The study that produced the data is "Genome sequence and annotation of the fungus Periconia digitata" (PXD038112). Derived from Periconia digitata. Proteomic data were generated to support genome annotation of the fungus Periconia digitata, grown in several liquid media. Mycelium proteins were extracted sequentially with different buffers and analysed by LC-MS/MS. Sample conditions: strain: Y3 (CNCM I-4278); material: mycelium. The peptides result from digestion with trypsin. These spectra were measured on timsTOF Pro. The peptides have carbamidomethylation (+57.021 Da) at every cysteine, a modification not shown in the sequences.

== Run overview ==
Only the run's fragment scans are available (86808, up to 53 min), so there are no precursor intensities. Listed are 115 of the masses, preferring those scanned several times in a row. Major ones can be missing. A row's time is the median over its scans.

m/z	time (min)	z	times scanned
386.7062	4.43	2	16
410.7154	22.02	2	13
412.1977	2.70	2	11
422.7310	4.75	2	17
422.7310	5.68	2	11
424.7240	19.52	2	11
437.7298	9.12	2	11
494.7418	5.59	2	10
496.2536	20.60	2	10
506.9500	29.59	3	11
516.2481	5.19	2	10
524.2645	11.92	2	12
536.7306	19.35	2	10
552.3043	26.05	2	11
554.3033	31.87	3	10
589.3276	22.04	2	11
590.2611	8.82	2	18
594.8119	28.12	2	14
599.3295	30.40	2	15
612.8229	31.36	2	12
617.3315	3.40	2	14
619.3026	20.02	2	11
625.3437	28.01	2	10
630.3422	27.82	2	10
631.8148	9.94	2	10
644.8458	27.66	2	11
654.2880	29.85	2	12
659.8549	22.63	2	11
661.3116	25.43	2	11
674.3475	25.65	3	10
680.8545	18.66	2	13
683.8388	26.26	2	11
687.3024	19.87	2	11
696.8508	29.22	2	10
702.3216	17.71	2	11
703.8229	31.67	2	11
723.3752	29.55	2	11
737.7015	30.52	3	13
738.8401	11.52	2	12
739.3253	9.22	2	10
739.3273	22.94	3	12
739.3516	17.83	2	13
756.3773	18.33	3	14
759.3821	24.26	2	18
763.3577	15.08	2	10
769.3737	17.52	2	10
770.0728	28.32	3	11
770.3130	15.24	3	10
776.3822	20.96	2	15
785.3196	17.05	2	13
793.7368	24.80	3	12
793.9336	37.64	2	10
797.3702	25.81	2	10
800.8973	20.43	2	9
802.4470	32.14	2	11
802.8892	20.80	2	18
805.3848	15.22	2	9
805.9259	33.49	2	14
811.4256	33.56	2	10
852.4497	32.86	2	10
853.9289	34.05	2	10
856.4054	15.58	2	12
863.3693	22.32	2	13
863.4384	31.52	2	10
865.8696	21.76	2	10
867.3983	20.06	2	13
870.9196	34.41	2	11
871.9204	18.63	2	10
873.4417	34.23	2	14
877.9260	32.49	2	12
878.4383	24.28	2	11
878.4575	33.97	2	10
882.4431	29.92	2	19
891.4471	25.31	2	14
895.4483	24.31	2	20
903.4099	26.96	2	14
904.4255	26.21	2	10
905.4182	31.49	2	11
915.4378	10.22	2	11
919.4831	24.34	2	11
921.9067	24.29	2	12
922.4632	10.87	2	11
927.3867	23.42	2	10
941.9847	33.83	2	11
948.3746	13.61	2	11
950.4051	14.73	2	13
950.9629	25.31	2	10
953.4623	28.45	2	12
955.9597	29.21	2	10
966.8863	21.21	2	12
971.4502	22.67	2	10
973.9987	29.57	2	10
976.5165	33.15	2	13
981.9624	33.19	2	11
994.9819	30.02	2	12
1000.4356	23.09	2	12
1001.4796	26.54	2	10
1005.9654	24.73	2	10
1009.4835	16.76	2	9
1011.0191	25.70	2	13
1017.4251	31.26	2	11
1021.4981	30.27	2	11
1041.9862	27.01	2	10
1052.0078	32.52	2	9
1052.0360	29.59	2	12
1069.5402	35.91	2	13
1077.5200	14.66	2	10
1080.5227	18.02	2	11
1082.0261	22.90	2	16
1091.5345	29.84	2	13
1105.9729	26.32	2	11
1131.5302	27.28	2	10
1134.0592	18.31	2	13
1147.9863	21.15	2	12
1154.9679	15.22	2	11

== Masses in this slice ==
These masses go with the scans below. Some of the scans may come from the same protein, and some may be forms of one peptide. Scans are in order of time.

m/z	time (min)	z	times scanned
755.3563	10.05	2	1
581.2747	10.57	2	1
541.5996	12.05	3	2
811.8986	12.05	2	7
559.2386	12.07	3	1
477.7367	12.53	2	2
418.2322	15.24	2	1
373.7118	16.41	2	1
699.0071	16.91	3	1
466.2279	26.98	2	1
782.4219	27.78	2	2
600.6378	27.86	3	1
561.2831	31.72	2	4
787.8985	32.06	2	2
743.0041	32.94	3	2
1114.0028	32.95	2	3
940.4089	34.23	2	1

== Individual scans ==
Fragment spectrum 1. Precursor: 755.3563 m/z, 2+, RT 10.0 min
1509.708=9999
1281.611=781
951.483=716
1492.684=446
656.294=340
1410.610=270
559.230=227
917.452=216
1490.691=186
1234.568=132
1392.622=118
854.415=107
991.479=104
Proposed sequence: VETNDPVVHQDEK - near certain, 99%
From: Major facilitator superfamily (MFS) profile domain-containing protein (PDIGIT_LOCUS361, A0A9W4U451)
Explained peaks: {"559.230": "b5", "656.294": "b6", "854.415": "b8", "951.483": "y8", "991.479": "b9", "1234.568": "b11", "1281.611": "y11", "1392.622": "y12-H2O", "1509.708": "precursor"}

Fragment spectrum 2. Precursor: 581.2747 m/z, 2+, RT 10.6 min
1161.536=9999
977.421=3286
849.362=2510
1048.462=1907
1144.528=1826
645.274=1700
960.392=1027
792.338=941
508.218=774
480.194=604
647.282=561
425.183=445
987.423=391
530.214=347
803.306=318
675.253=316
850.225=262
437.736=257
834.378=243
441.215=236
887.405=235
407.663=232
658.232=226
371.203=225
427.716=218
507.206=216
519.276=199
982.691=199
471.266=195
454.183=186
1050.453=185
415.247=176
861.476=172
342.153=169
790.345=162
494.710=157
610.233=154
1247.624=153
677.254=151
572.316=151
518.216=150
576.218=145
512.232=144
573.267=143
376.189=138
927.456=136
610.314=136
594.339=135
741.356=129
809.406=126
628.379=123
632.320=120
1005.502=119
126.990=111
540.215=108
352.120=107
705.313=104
Proposed sequence: IAQGFHSMDR - near certain, 99%
From: Major facilitator superfamily (MFS) profile domain-containing protein (PDIGIT_LOCUS361, A0A9W4U451)
Explained peaks: {"342.153": "int GFH", "425.183": "y7++", "508.218": "y4", "645.274": "y5", "741.356": "b7", "792.338": "y6", "849.362": "y7", "960.392": "y8-NH3", "977.421": "y8", "987.423": "b9", "1048.462": "y9", "1161.536": "precursor"}

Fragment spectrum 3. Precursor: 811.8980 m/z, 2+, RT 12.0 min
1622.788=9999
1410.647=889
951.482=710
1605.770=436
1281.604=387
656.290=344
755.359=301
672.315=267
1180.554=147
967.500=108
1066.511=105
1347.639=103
Compared with scan 1, this peptide measures about 113.08 Da heavier. The peaks in common include scan 1's y8 and y11. Moved by the same mass: that scan's b5 to 672.315 (b6 here), b8 to 967.500 (b9 here), b11 to 1347.639 (b12 here).
Proposed sequence: IVETNDPVVHQDEK - near certain, 99%
From: Major facilitator superfamily (MFS) profile domain-containing protein (PDIGIT_LOCUS361, A0A9W4U451)
Explained peaks: {"656.290": "y5", "672.315": "b6", "755.359": "y6", "951.482": "y8", "967.500": "b9", "1066.511": "y9", "1180.554": "y10", "1281.604": "y11", "1347.639": "b12", "1410.647": "y12", "1622.788": "precursor"}

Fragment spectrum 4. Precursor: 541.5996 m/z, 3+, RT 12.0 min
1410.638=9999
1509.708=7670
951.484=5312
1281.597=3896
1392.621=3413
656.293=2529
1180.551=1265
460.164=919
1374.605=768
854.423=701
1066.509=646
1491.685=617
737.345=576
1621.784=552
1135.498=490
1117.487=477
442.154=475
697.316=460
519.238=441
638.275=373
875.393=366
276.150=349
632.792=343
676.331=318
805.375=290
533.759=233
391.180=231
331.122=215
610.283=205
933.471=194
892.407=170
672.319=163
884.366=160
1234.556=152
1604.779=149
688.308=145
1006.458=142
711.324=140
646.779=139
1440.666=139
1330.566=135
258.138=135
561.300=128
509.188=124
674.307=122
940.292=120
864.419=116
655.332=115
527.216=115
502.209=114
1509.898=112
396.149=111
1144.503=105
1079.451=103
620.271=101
The same neutral mass as scan 3, at another charge and at about the same time. The peaks in common include that scan's b6, y5, y8, y9, y10, y11 and y12.
Proposed sequence: IVETNDPVVHQDEK - near certain, 99%
From: Major facilitator superfamily (MFS) profile domain-containing protein (PDIGIT_LOCUS361, A0A9W4U451)
Explained peaks: {"276.150": "y2", "331.122": "int TND", "391.180": "y3", "460.164": "int ETND", "502.209": "y4-NH3", "519.238": "y4", "533.759": "y9++", "632.792": "y11-NH3++", "656.293": "y5", "672.319": "b6", "697.316": "y12-NH3++", "854.423": "y7", "933.471": "y8-H2O", "951.484": "y8", "1066.509": "y9", "1180.551": "y10", "1281.597": "y11", "1392.621": "y12-H2O", "1410.638": "y12", "1491.685": "y13-H2O", "1509.708": "y13"}

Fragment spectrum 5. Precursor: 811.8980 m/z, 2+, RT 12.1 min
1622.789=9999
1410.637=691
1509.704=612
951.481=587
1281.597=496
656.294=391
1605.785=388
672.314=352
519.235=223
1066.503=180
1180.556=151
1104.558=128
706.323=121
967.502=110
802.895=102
The same precursor as scan 3 and at about the same time. Recurring here: that scan's b6, b9, y5, y8, y9, y10, y11 and y12.
Proposed sequence: IVETNDPVVHQDEK - near certain, 99%
From: Major facilitator superfamily (MFS) profile domain-containing protein (PDIGIT_LOCUS361, A0A9W4U451)
Explained peaks: {"519.235": "y4", "656.294": "y5", "672.314": "b6", "802.895": "precursor-H2O++", "951.481": "y8", "967.502": "b9", "1066.503": "y9", "1104.558": "b10", "1180.556": "y10", "1281.597": "y11", "1410.637": "y12", "1509.704": "y13", "1622.789": "precursor"}

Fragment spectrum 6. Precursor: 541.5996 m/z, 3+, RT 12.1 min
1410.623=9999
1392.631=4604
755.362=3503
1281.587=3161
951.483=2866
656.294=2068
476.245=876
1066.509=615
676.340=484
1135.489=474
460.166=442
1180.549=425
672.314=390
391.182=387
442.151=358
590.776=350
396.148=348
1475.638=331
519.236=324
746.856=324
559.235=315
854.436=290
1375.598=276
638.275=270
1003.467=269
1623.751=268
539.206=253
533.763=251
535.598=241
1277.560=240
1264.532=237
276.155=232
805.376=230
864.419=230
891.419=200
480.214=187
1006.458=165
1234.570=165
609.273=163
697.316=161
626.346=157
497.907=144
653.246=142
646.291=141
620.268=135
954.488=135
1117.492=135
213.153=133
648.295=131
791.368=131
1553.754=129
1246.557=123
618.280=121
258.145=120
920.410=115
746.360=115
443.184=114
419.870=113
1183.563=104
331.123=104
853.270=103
Same precursor as scan 4 and at about the same time. Recurring here: that scan's y4, y5, y7, y8, y9, y9++, y10 and y11.
Proposed sequence: IVETNDPVVHQDEK - near certain, 99%
From: Major facilitator superfamily (MFS) profile domain-containing protein (PDIGIT_LOCUS361, A0A9W4U451)
Explained peaks: {"258.145": "y2-H2O", "276.155": "y2", "331.123": "int TND", "391.182": "y3", "460.166": "int ETND", "476.245": "y8++", "480.214": "int VHQD", "519.236": "y4", "533.763": "y9++", "535.598": "precursor-H2O+++", "590.776": "y10++", "656.294": "y5", "672.314": "b6", "676.340": "int PVVHQD", "697.316": "y12-NH3++", "755.362": "y6", "854.436": "y7", "951.483": "y8", "1066.509": "y9", "1180.549": "y10", "1281.587": "y11", "1392.631": "y12-H2O"}

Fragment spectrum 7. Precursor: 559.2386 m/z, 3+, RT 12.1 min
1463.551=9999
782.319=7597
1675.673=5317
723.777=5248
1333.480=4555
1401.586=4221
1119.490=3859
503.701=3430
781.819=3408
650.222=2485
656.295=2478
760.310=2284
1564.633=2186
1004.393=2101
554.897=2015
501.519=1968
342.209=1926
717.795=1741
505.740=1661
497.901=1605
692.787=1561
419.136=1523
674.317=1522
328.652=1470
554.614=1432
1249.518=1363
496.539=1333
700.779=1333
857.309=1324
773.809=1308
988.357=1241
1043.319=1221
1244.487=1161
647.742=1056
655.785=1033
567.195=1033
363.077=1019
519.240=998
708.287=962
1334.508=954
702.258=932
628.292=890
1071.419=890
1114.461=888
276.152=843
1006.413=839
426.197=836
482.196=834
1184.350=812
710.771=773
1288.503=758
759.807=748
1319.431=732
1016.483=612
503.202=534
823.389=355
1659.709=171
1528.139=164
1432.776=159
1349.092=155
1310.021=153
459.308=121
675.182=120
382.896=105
Proposed sequence: IVETNDPVVHQDEK plus an iron(III) ion in place of three protons (+52.911 Da), site not determined - toss-up, 40% / anything else - toss-up, 60%
From: Major facilitator superfamily (MFS) profile domain-containing protein (PDIGIT_LOCUS361, A0A9W4U451), if the peptide is right
Explained peaks: {"276.152": "y2", "328.652": "y5++", "519.240": "y4", "656.295": "y5", "700.779": "b12++", "723.777": "y12-NH3++", "781.819": "y13++", "1334.508": "y11", "1463.551": "y12"}

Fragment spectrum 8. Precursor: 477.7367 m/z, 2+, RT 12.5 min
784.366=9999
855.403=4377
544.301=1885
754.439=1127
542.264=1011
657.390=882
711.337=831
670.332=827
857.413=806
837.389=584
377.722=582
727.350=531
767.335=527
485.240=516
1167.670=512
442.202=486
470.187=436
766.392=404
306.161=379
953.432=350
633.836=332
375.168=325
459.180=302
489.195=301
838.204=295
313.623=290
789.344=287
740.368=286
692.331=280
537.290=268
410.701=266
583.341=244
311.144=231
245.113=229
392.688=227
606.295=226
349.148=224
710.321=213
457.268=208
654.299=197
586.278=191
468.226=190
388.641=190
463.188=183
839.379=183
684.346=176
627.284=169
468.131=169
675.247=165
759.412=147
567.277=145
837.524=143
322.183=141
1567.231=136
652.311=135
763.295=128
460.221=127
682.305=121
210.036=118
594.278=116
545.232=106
Proposed sequence: VAGGQGYFR - near certain, 99%
From: Major facilitator superfamily (MFS) profile domain-containing protein (PDIGIT_LOCUS361, A0A9W4U451)
Explained peaks: {"322.183": "y2", "349.148": "int QGY", "392.688": "y7++", "468.226": "y3-NH3", "485.240": "y3", "542.264": "y4", "670.332": "y5", "710.321": "y6-NH3", "727.350": "y6", "767.335": "y7-NH3", "784.366": "y7", "855.403": "y8"}

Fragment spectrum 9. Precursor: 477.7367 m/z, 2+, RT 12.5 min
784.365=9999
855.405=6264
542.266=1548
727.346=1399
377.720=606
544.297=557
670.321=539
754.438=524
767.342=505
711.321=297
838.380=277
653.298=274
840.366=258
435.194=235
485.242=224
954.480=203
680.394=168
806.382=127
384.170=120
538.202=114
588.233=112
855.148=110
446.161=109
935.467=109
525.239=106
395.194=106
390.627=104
Same precursor as scan 8 and at about the same time. The peaks in common include that scan's y3, y4, y5, y6, y7 and y8.
Proposed sequence: VAGGQGYFR - near certain, 99%
From: Major facilitator superfamily (MFS) profile domain-containing protein (PDIGIT_LOCUS361, A0A9W4U451)
Explained peaks: {"384.170": "y7-NH3++", "395.194": "b5-H2O", "485.242": "y3", "525.239": "y4-NH3", "542.266": "y4", "653.298": "y5-NH3", "670.321": "y5", "727.346": "y6", "767.342": "y7-NH3", "784.365": "y7", "838.380": "y8-NH3", "855.405": "y8"}

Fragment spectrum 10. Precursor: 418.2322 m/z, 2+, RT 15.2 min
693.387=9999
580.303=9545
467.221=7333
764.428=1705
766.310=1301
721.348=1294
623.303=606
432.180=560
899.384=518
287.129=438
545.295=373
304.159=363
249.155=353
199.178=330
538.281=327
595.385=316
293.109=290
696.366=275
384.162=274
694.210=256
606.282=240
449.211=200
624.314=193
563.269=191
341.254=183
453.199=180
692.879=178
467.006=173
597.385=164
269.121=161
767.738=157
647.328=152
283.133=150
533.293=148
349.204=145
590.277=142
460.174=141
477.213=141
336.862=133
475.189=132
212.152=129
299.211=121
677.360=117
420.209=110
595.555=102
Proposed sequence: AALIYER - near certain, 99%
From: Major facilitator superfamily (MFS) profile domain-containing protein (PDIGIT_LOCUS361, A0A9W4U451)
Explained peaks: {"287.129": "y2-NH3", "293.109": "int YE", "304.159": "y2", "449.211": "y3-H2O", "467.221": "y3", "580.303": "y4", "693.387": "y5", "764.428": "y6"}

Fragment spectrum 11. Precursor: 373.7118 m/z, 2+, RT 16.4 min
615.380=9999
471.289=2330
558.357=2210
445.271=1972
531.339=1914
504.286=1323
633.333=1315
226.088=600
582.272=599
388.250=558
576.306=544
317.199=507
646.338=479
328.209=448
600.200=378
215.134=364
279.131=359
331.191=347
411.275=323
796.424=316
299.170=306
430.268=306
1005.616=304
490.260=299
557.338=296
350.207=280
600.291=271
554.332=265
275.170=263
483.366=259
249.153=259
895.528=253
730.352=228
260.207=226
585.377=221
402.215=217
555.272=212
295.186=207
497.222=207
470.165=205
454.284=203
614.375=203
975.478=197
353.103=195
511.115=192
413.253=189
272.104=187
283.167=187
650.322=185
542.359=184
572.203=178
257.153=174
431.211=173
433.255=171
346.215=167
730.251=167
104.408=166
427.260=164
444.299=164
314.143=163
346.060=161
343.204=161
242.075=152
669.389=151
Proposed sequence: MGIGIGAK - near certain, 99%
From: Major facilitator superfamily (MFS) profile domain-containing protein (PDIGIT_LOCUS361, A0A9W4U451)
Explained peaks: {"275.170": "y3", "299.170": "int GIGA", "388.250": "y4", "445.271": "y5", "558.357": "y6", "615.380": "y7"}

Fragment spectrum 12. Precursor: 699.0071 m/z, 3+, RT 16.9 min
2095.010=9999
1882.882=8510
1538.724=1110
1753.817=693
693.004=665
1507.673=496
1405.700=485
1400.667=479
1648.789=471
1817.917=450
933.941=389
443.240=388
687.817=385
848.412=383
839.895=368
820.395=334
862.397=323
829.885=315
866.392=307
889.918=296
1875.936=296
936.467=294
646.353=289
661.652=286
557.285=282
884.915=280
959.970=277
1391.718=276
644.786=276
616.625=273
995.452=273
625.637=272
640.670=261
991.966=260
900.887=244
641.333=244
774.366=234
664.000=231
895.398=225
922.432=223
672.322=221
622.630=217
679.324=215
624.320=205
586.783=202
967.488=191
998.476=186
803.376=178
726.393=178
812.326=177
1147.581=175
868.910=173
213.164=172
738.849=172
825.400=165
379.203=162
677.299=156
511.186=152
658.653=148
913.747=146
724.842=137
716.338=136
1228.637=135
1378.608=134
Proposed sequence: unidentified

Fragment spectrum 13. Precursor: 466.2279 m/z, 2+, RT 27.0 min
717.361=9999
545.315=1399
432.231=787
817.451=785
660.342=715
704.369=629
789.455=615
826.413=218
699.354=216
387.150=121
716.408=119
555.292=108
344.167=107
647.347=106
Proposed sequence: DVGDIAWR - near certain, 99%
From: Major facilitator superfamily (MFS) profile domain-containing protein (PDIGIT_LOCUS361, A0A9W4U451)
Explained peaks: {"344.167": "y2-NH3", "387.150": "b4", "432.231": "y3", "545.315": "y4", "660.342": "y5", "699.354": "y6-H2O", "717.361": "y6"}

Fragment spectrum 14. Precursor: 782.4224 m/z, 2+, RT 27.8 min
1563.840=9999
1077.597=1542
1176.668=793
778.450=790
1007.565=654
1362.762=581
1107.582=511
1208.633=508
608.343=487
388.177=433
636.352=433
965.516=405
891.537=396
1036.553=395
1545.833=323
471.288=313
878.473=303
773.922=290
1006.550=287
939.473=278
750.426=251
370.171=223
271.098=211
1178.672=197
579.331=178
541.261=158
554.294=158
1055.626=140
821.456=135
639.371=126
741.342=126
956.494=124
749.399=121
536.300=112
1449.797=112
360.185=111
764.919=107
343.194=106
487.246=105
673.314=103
Proposed sequence: NSSVVADIAVHNPLK - near certain, 99%
From: Major facilitator superfamily (MFS) profile domain-containing protein (PDIGIT_LOCUS361, A0A9W4U451)
Explained peaks: {"271.098": "b3-H2O", "360.185": "a4", "370.171": "b4-H2O", "388.177": "b4", "471.288": "y4", "487.246": "b5", "541.261": "b6-NH3", "608.343": "y5", "673.314": "b7", "773.922": "precursor-NH3++", "778.450": "y7", "891.537": "y8", "939.473": "b10-NH3", "956.494": "b10", "1006.550": "y9", "1077.597": "y10", "1176.668": "y11", "1362.762": "y13", "1449.797": "y14", "1563.840": "precursor"}

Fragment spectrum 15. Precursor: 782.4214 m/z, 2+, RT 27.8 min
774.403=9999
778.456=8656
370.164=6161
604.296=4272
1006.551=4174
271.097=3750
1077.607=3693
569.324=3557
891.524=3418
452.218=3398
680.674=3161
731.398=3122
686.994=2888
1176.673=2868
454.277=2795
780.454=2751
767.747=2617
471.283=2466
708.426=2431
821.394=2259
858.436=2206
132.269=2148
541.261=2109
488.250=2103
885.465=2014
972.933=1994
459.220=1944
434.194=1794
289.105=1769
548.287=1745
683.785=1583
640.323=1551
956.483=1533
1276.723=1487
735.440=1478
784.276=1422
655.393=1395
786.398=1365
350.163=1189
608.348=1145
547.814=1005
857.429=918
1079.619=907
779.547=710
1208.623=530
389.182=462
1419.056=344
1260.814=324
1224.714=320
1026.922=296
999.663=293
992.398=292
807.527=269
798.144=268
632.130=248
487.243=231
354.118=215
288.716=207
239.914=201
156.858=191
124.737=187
Same precursor as scan 14 and at about the same time. Recurring here: scan 14's b10, y4, y5, y7, y8, y9, y10 and y11.
Proposed sequence: NSSVVADIAVHNPLK - near certain, 99%
From: Major facilitator superfamily (MFS) profile domain-containing protein (PDIGIT_LOCUS361, A0A9W4U451)
Explained peaks: {"271.097": "b3-H2O", "370.164": "b4-H2O", "471.283": "y4", "487.243": "b5", "541.261": "b6-NH3", "604.296": "b12++", "608.348": "y5", "778.456": "y7", "786.398": "b8", "857.429": "b9", "891.524": "y8", "956.483": "b10", "1006.551": "y9", "1077.607": "y10", "1176.673": "y11"}

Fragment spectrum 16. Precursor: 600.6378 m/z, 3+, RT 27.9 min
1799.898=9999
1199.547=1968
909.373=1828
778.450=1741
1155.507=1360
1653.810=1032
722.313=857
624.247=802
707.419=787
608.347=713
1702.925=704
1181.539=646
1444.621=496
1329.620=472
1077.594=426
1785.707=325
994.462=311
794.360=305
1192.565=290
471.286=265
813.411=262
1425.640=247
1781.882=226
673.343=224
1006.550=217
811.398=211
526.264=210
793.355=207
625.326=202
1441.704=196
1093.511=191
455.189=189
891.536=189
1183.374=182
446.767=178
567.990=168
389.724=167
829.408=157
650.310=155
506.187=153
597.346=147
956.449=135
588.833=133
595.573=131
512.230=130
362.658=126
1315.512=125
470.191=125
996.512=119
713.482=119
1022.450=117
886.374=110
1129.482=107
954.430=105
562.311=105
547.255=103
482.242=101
Relative to scan 14, this peptide measures about 236.06 Da heavier. The peaks in common include scan 14's y4, y5, y7, y8, y9 and y10. Moved by the same mass: scan 14's b4 to 624.247 (b5 here), b7 to 909.373 (b8 here), b10 to 1192.565 (b11 here).
Proposed sequence: RNS(+79.97)SVVADIAVHNPLK - toss-up, 60% / RNSS(+79.97)VVADIAVHNPLK - toss-up, 40%
Same sequence; the site is what is uncertain.
From: Major facilitator superfamily (MFS) profile domain-containing protein (PDIGIT_LOCUS361, A0A9W4U451)
Explained peaks (best match): {"389.724": "y7++", "455.189": "b8++", "471.286": "y4", "526.264": "b5-H3PO4", "547.255": "b10++", "567.990": "precursor-H3PO4+++", "588.833": "y11++", "608.347": "y5", "624.247": "b5", "625.326": "b6-H3PO4", "673.343": "b13-H3PO4++", "707.419": "y6", "778.450": "y7", "794.360": "b7", "811.398": "b8-H3PO4", "813.411": "y15-H2O++", "891.536": "y8", "909.373": "b8", "994.462": "a9", "1006.550": "y9", "1022.450": "b9", "1077.594": "y10", "1093.511": "b10", "1192.565": "b11", "1329.620": "b12", "1425.640": "b13-H2O", "1653.810": "b15", "1799.898": "precursor"}

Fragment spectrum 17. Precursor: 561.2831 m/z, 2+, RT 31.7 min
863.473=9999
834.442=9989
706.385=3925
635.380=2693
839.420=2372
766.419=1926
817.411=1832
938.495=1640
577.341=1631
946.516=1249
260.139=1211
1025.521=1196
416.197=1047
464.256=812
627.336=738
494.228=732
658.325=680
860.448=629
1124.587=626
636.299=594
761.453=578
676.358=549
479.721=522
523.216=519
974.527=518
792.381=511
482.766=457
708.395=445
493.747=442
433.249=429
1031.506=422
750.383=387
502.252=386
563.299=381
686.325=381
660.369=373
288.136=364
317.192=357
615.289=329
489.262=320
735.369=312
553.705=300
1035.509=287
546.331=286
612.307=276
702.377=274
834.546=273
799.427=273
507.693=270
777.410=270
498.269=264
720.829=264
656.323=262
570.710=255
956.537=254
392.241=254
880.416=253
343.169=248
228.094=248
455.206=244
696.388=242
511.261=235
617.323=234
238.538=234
Proposed sequence: TWQELFAAR - near certain, 99%
From: Major facilitator superfamily (MFS) profile domain-containing protein (PDIGIT_LOCUS361, A0A9W4U451)
Explained peaks: {"260.139": "a2", "288.136": "b2", "317.192": "y3", "416.197": "b3", "464.256": "y4", "502.252": "y8-NH3++", "577.341": "y5", "658.325": "b5", "706.385": "y6", "817.411": "y7-NH3", "834.442": "y7"}

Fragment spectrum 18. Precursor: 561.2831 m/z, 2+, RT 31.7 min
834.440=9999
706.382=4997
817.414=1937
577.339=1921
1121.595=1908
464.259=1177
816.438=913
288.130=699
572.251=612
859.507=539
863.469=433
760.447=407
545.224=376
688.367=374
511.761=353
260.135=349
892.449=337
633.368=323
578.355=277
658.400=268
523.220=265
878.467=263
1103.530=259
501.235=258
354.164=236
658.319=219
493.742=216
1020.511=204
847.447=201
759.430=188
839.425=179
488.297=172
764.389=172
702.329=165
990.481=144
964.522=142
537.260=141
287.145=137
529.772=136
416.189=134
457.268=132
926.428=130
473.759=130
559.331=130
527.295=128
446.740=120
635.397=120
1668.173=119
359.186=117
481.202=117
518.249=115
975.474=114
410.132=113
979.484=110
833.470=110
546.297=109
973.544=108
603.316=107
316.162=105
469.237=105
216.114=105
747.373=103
Same precursor as scan 17 and at about the same time. Recurring here: that scan's b2, b3, b5, y4, y5, y6 and y7.
Proposed sequence: TWQELFAAR - near certain, 99%
From: Major facilitator superfamily (MFS) profile domain-containing protein (PDIGIT_LOCUS361, A0A9W4U451)
Explained peaks: {"260.135": "a2", "288.130": "b2", "416.189": "b3", "464.259": "y4", "545.224": "b4", "577.339": "y5", "658.319": "b5", "688.367": "y6-H2O", "706.382": "y6", "816.438": "y7-H2O", "817.414": "y7-NH3", "834.440": "y7", "1020.511": "y8"}

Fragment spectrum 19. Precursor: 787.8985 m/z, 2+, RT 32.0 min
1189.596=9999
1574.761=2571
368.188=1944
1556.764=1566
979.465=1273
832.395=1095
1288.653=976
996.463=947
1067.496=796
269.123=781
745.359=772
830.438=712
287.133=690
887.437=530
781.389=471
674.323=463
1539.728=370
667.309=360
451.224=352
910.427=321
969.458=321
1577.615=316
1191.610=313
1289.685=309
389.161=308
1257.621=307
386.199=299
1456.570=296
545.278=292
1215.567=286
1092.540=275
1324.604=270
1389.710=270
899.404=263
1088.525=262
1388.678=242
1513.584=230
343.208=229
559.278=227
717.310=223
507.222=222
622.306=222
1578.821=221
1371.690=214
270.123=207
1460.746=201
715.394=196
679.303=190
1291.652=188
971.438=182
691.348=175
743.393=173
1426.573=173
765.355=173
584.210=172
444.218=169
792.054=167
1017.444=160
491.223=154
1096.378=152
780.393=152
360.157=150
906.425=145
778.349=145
Proposed sequence: NATVPIFSAEMAPAR - near certain, 99%
From: Major facilitator superfamily (MFS) profile domain-containing protein (PDIGIT_LOCUS361, A0A9W4U451)
Explained peaks: {"269.123": "b3-H2O", "287.133": "b3", "343.208": "y3", "368.188": "b4-H2O", "386.199": "b4", "545.278": "y5", "674.323": "y6", "743.393": "b7", "745.359": "y7", "830.438": "b8", "832.395": "y8", "979.465": "y9", "1092.540": "y10", "1189.596": "y11", "1215.567": "b12-NH3", "1288.653": "y12", "1371.690": "y13-H2O", "1389.710": "y13", "1460.746": "y14"}

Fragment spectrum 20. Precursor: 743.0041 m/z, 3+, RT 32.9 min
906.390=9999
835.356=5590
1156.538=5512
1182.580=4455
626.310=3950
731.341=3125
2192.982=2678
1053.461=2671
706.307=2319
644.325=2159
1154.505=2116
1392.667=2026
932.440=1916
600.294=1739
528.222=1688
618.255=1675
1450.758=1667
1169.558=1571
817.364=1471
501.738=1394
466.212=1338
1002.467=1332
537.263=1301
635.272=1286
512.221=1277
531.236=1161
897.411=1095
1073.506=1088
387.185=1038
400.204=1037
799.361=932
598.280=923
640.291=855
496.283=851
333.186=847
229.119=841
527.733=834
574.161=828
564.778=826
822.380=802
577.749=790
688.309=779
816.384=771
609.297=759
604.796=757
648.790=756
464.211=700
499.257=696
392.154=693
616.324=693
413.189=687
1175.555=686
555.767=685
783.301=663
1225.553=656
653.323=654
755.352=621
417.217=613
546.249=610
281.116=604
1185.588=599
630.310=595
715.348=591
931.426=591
Proposed sequence: QSVETVATDAATFAEANGMADK - near certain, 99%
From: Major facilitator superfamily (MFS) profile domain-containing protein (PDIGIT_LOCUS361, A0A9W4U451)
Explained peaks: {"387.185": "int VATD", "464.211": "y4", "528.222": "b5-NH3", "577.749": "y11++", "616.324": "a6", "618.255": "y6-NH3", "626.310": "b6-H2O", "635.272": "y6", "640.291": "y13-NH3++", "644.325": "b6", "648.790": "y13++", "688.309": "y7-H2O", "706.307": "y7", "715.348": "b7", "799.361": "b8-NH3", "817.364": "y8-H2O", "835.356": "y8", "906.390": "y9", "931.426": "b9", "1002.467": "b10", "1053.461": "y10", "1073.506": "b11", "1154.505": "y11", "1156.538": "b12-H2O", "1225.553": "y12", "1392.667": "b14"}

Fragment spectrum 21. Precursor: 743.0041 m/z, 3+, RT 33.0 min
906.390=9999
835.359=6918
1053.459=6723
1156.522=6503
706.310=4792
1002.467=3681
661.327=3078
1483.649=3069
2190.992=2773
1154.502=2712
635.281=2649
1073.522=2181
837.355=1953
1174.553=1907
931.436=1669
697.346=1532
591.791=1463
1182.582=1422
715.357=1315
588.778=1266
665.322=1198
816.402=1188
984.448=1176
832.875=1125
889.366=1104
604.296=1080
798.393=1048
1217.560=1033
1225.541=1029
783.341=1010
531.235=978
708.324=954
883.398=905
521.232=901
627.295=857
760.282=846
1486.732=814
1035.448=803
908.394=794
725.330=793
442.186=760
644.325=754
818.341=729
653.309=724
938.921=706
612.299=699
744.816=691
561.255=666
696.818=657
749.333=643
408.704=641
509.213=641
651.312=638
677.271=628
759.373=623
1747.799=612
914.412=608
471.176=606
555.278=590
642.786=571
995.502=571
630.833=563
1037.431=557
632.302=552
The same precursor as scan 20 and at about the same time. Shared peaks include that scan's b11, y6, y7, y8, y9, y10, y11 and y12.
Proposed sequence: QSVETVATDAATFAEANGMADK - near certain, 99%
From: Major facilitator superfamily (MFS) profile domain-containing protein (PDIGIT_LOCUS361, A0A9W4U451)
Explained peaks: {"521.232": "y5", "627.295": "b6-NH3", "635.281": "y6", "644.325": "b6", "697.346": "b7-H2O", "706.310": "y7", "715.357": "b7", "783.341": "y16-H2O++", "798.393": "b8-H2O", "816.402": "b8", "818.341": "y8-NH3", "832.875": "y17-H2O++", "835.359": "y8", "883.398": "y18-H2O++", "889.366": "y9-NH3", "906.390": "y9", "914.412": "b9-NH3", "931.436": "b9", "984.448": "b10-H2O", "1002.467": "b10", "1035.448": "y10-H2O", "1053.459": "y10", "1073.522": "b11", "1154.502": "y11", "1156.522": "b12-H2O", "1174.553": "b12", "1225.541": "y12"}

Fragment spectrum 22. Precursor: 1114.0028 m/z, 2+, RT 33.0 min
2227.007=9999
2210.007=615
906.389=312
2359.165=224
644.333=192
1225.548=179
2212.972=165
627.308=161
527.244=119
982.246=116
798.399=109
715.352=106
The same neutral mass as scan 20, in a different charge state and at about the same time. Shared peaks include scan 20's b6, b7, y9 and y12.
Proposed sequence: QSVETVATDAATFAEANGMADK - toss-up, 60% / anything else - toss-up, 40%
From: Major facilitator superfamily (MFS) profile domain-containing protein (PDIGIT_LOCUS361, A0A9W4U451), if the peptide is right
Explained peaks: {"527.244": "b5-H2O", "627.308": "b6-NH3", "644.333": "b6", "715.352": "b7", "798.399": "b8-H2O", "906.389": "y9", "1225.548": "y12", "2227.007": "precursor"}

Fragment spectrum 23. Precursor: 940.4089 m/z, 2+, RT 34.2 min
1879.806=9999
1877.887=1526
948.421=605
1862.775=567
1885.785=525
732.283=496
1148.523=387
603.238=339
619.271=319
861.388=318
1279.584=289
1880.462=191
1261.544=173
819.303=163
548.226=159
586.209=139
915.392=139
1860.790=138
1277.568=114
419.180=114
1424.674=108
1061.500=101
Proposed sequence: DPENFESLSELAEDER - near certain, 99%
From: Major facilitator superfamily (MFS) profile domain-containing protein (PDIGIT_LOCUS361, A0A9W4U451)
Explained peaks: {"419.180": "y3", "548.226": "y4", "586.209": "b5-NH3", "603.238": "b5", "619.271": "y5", "732.283": "b6", "819.303": "b7", "861.388": "y7", "948.421": "y8", "1061.500": "y9", "1148.523": "y10", "1261.544": "b11", "1277.568": "y11", "1424.674": "y12", "1879.806": "precursor"}

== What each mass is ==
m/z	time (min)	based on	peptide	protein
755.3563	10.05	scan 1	VETNDPVVHQDEK	Major facilitator superfamily (MFS) profile domain-containing protein (A0A9W4U451)
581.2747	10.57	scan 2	IAQGFHSMDR	Major facilitator superfamily (MFS) profile domain-containing protein (A0A9W4U451)
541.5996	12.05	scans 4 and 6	IVETNDPVVHQDEK	Major facilitator superfamily (MFS) profile domain-containing protein (A0A9W4U451)
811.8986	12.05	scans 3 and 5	IVETNDPVVHQDEK	Major facilitator superfamily (MFS) profile domain-containing protein (A0A9W4U451)
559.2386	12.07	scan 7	IVETNDPVVHQDEK plus an iron(III) ion in place of three protons (+52.911 Da), site not determined (only a guess)	Major facilitator superfamily (MFS) profile domain-containing protein (A0A9W4U451), if the peptide is right
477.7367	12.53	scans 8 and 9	VAGGQGYFR	Major facilitator superfamily (MFS) profile domain-containing protein (A0A9W4U451)
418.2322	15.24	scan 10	AALIYER	Major facilitator superfamily (MFS) profile domain-containing protein (A0A9W4U451)
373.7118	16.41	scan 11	MGIGIGAK	Major facilitator superfamily (MFS) profile domain-containing protein (A0A9W4U451)
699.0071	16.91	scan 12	unassigned	-
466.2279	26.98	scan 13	DVGDIAWR	Major facilitator superfamily (MFS) profile domain-containing protein (A0A9W4U451)
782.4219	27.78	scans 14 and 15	NSSVVADIAVHNPLK	Major facilitator superfamily (MFS) profile domain-containing protein (A0A9W4U451)
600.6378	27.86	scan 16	RNS(+79.97)SVVADIAVHNPLK (site uncertain)	Major facilitator superfamily (MFS) profile domain-containing protein (A0A9W4U451)
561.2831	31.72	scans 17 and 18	TWQELFAAR	Major facilitator superfamily (MFS) profile domain-containing protein (A0A9W4U451)
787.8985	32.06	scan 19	NATVPIFSAEMAPAR	Major facilitator superfamily (MFS) profile domain-containing protein (A0A9W4U451)
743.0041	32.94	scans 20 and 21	QSVETVATDAATFAEANGMADK	Major facilitator superfamily (MFS) profile domain-containing protein (A0A9W4U451)
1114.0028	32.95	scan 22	QSVETVATDAATFAEANGMADK (uncertain)	Major facilitator superfamily (MFS) profile domain-containing protein (A0A9W4U451), if the peptide is right
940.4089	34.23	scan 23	DPENFESLSELAEDER	Major facilitator superfamily (MFS) profile domain-containing protein (A0A9W4U451)

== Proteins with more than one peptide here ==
- Scans 1, 2, 3, 4, 5, 6, 8, 9, 10, 11, 13, 14, 15, 16, 17, 18, 19, 20, 21 and 23: 13 peptides of Major facilitator superfamily (MFS) profile domain-containing protein (PDIGIT_LOCUS361, A0A9W4U451). These scans cover residues 198-211, 235-250, 252-273, 286-308, 414-422, 425-447, 476-483, 516-525 and 550-558 of its 829 residues. Scans 7 and 22 may belong here too.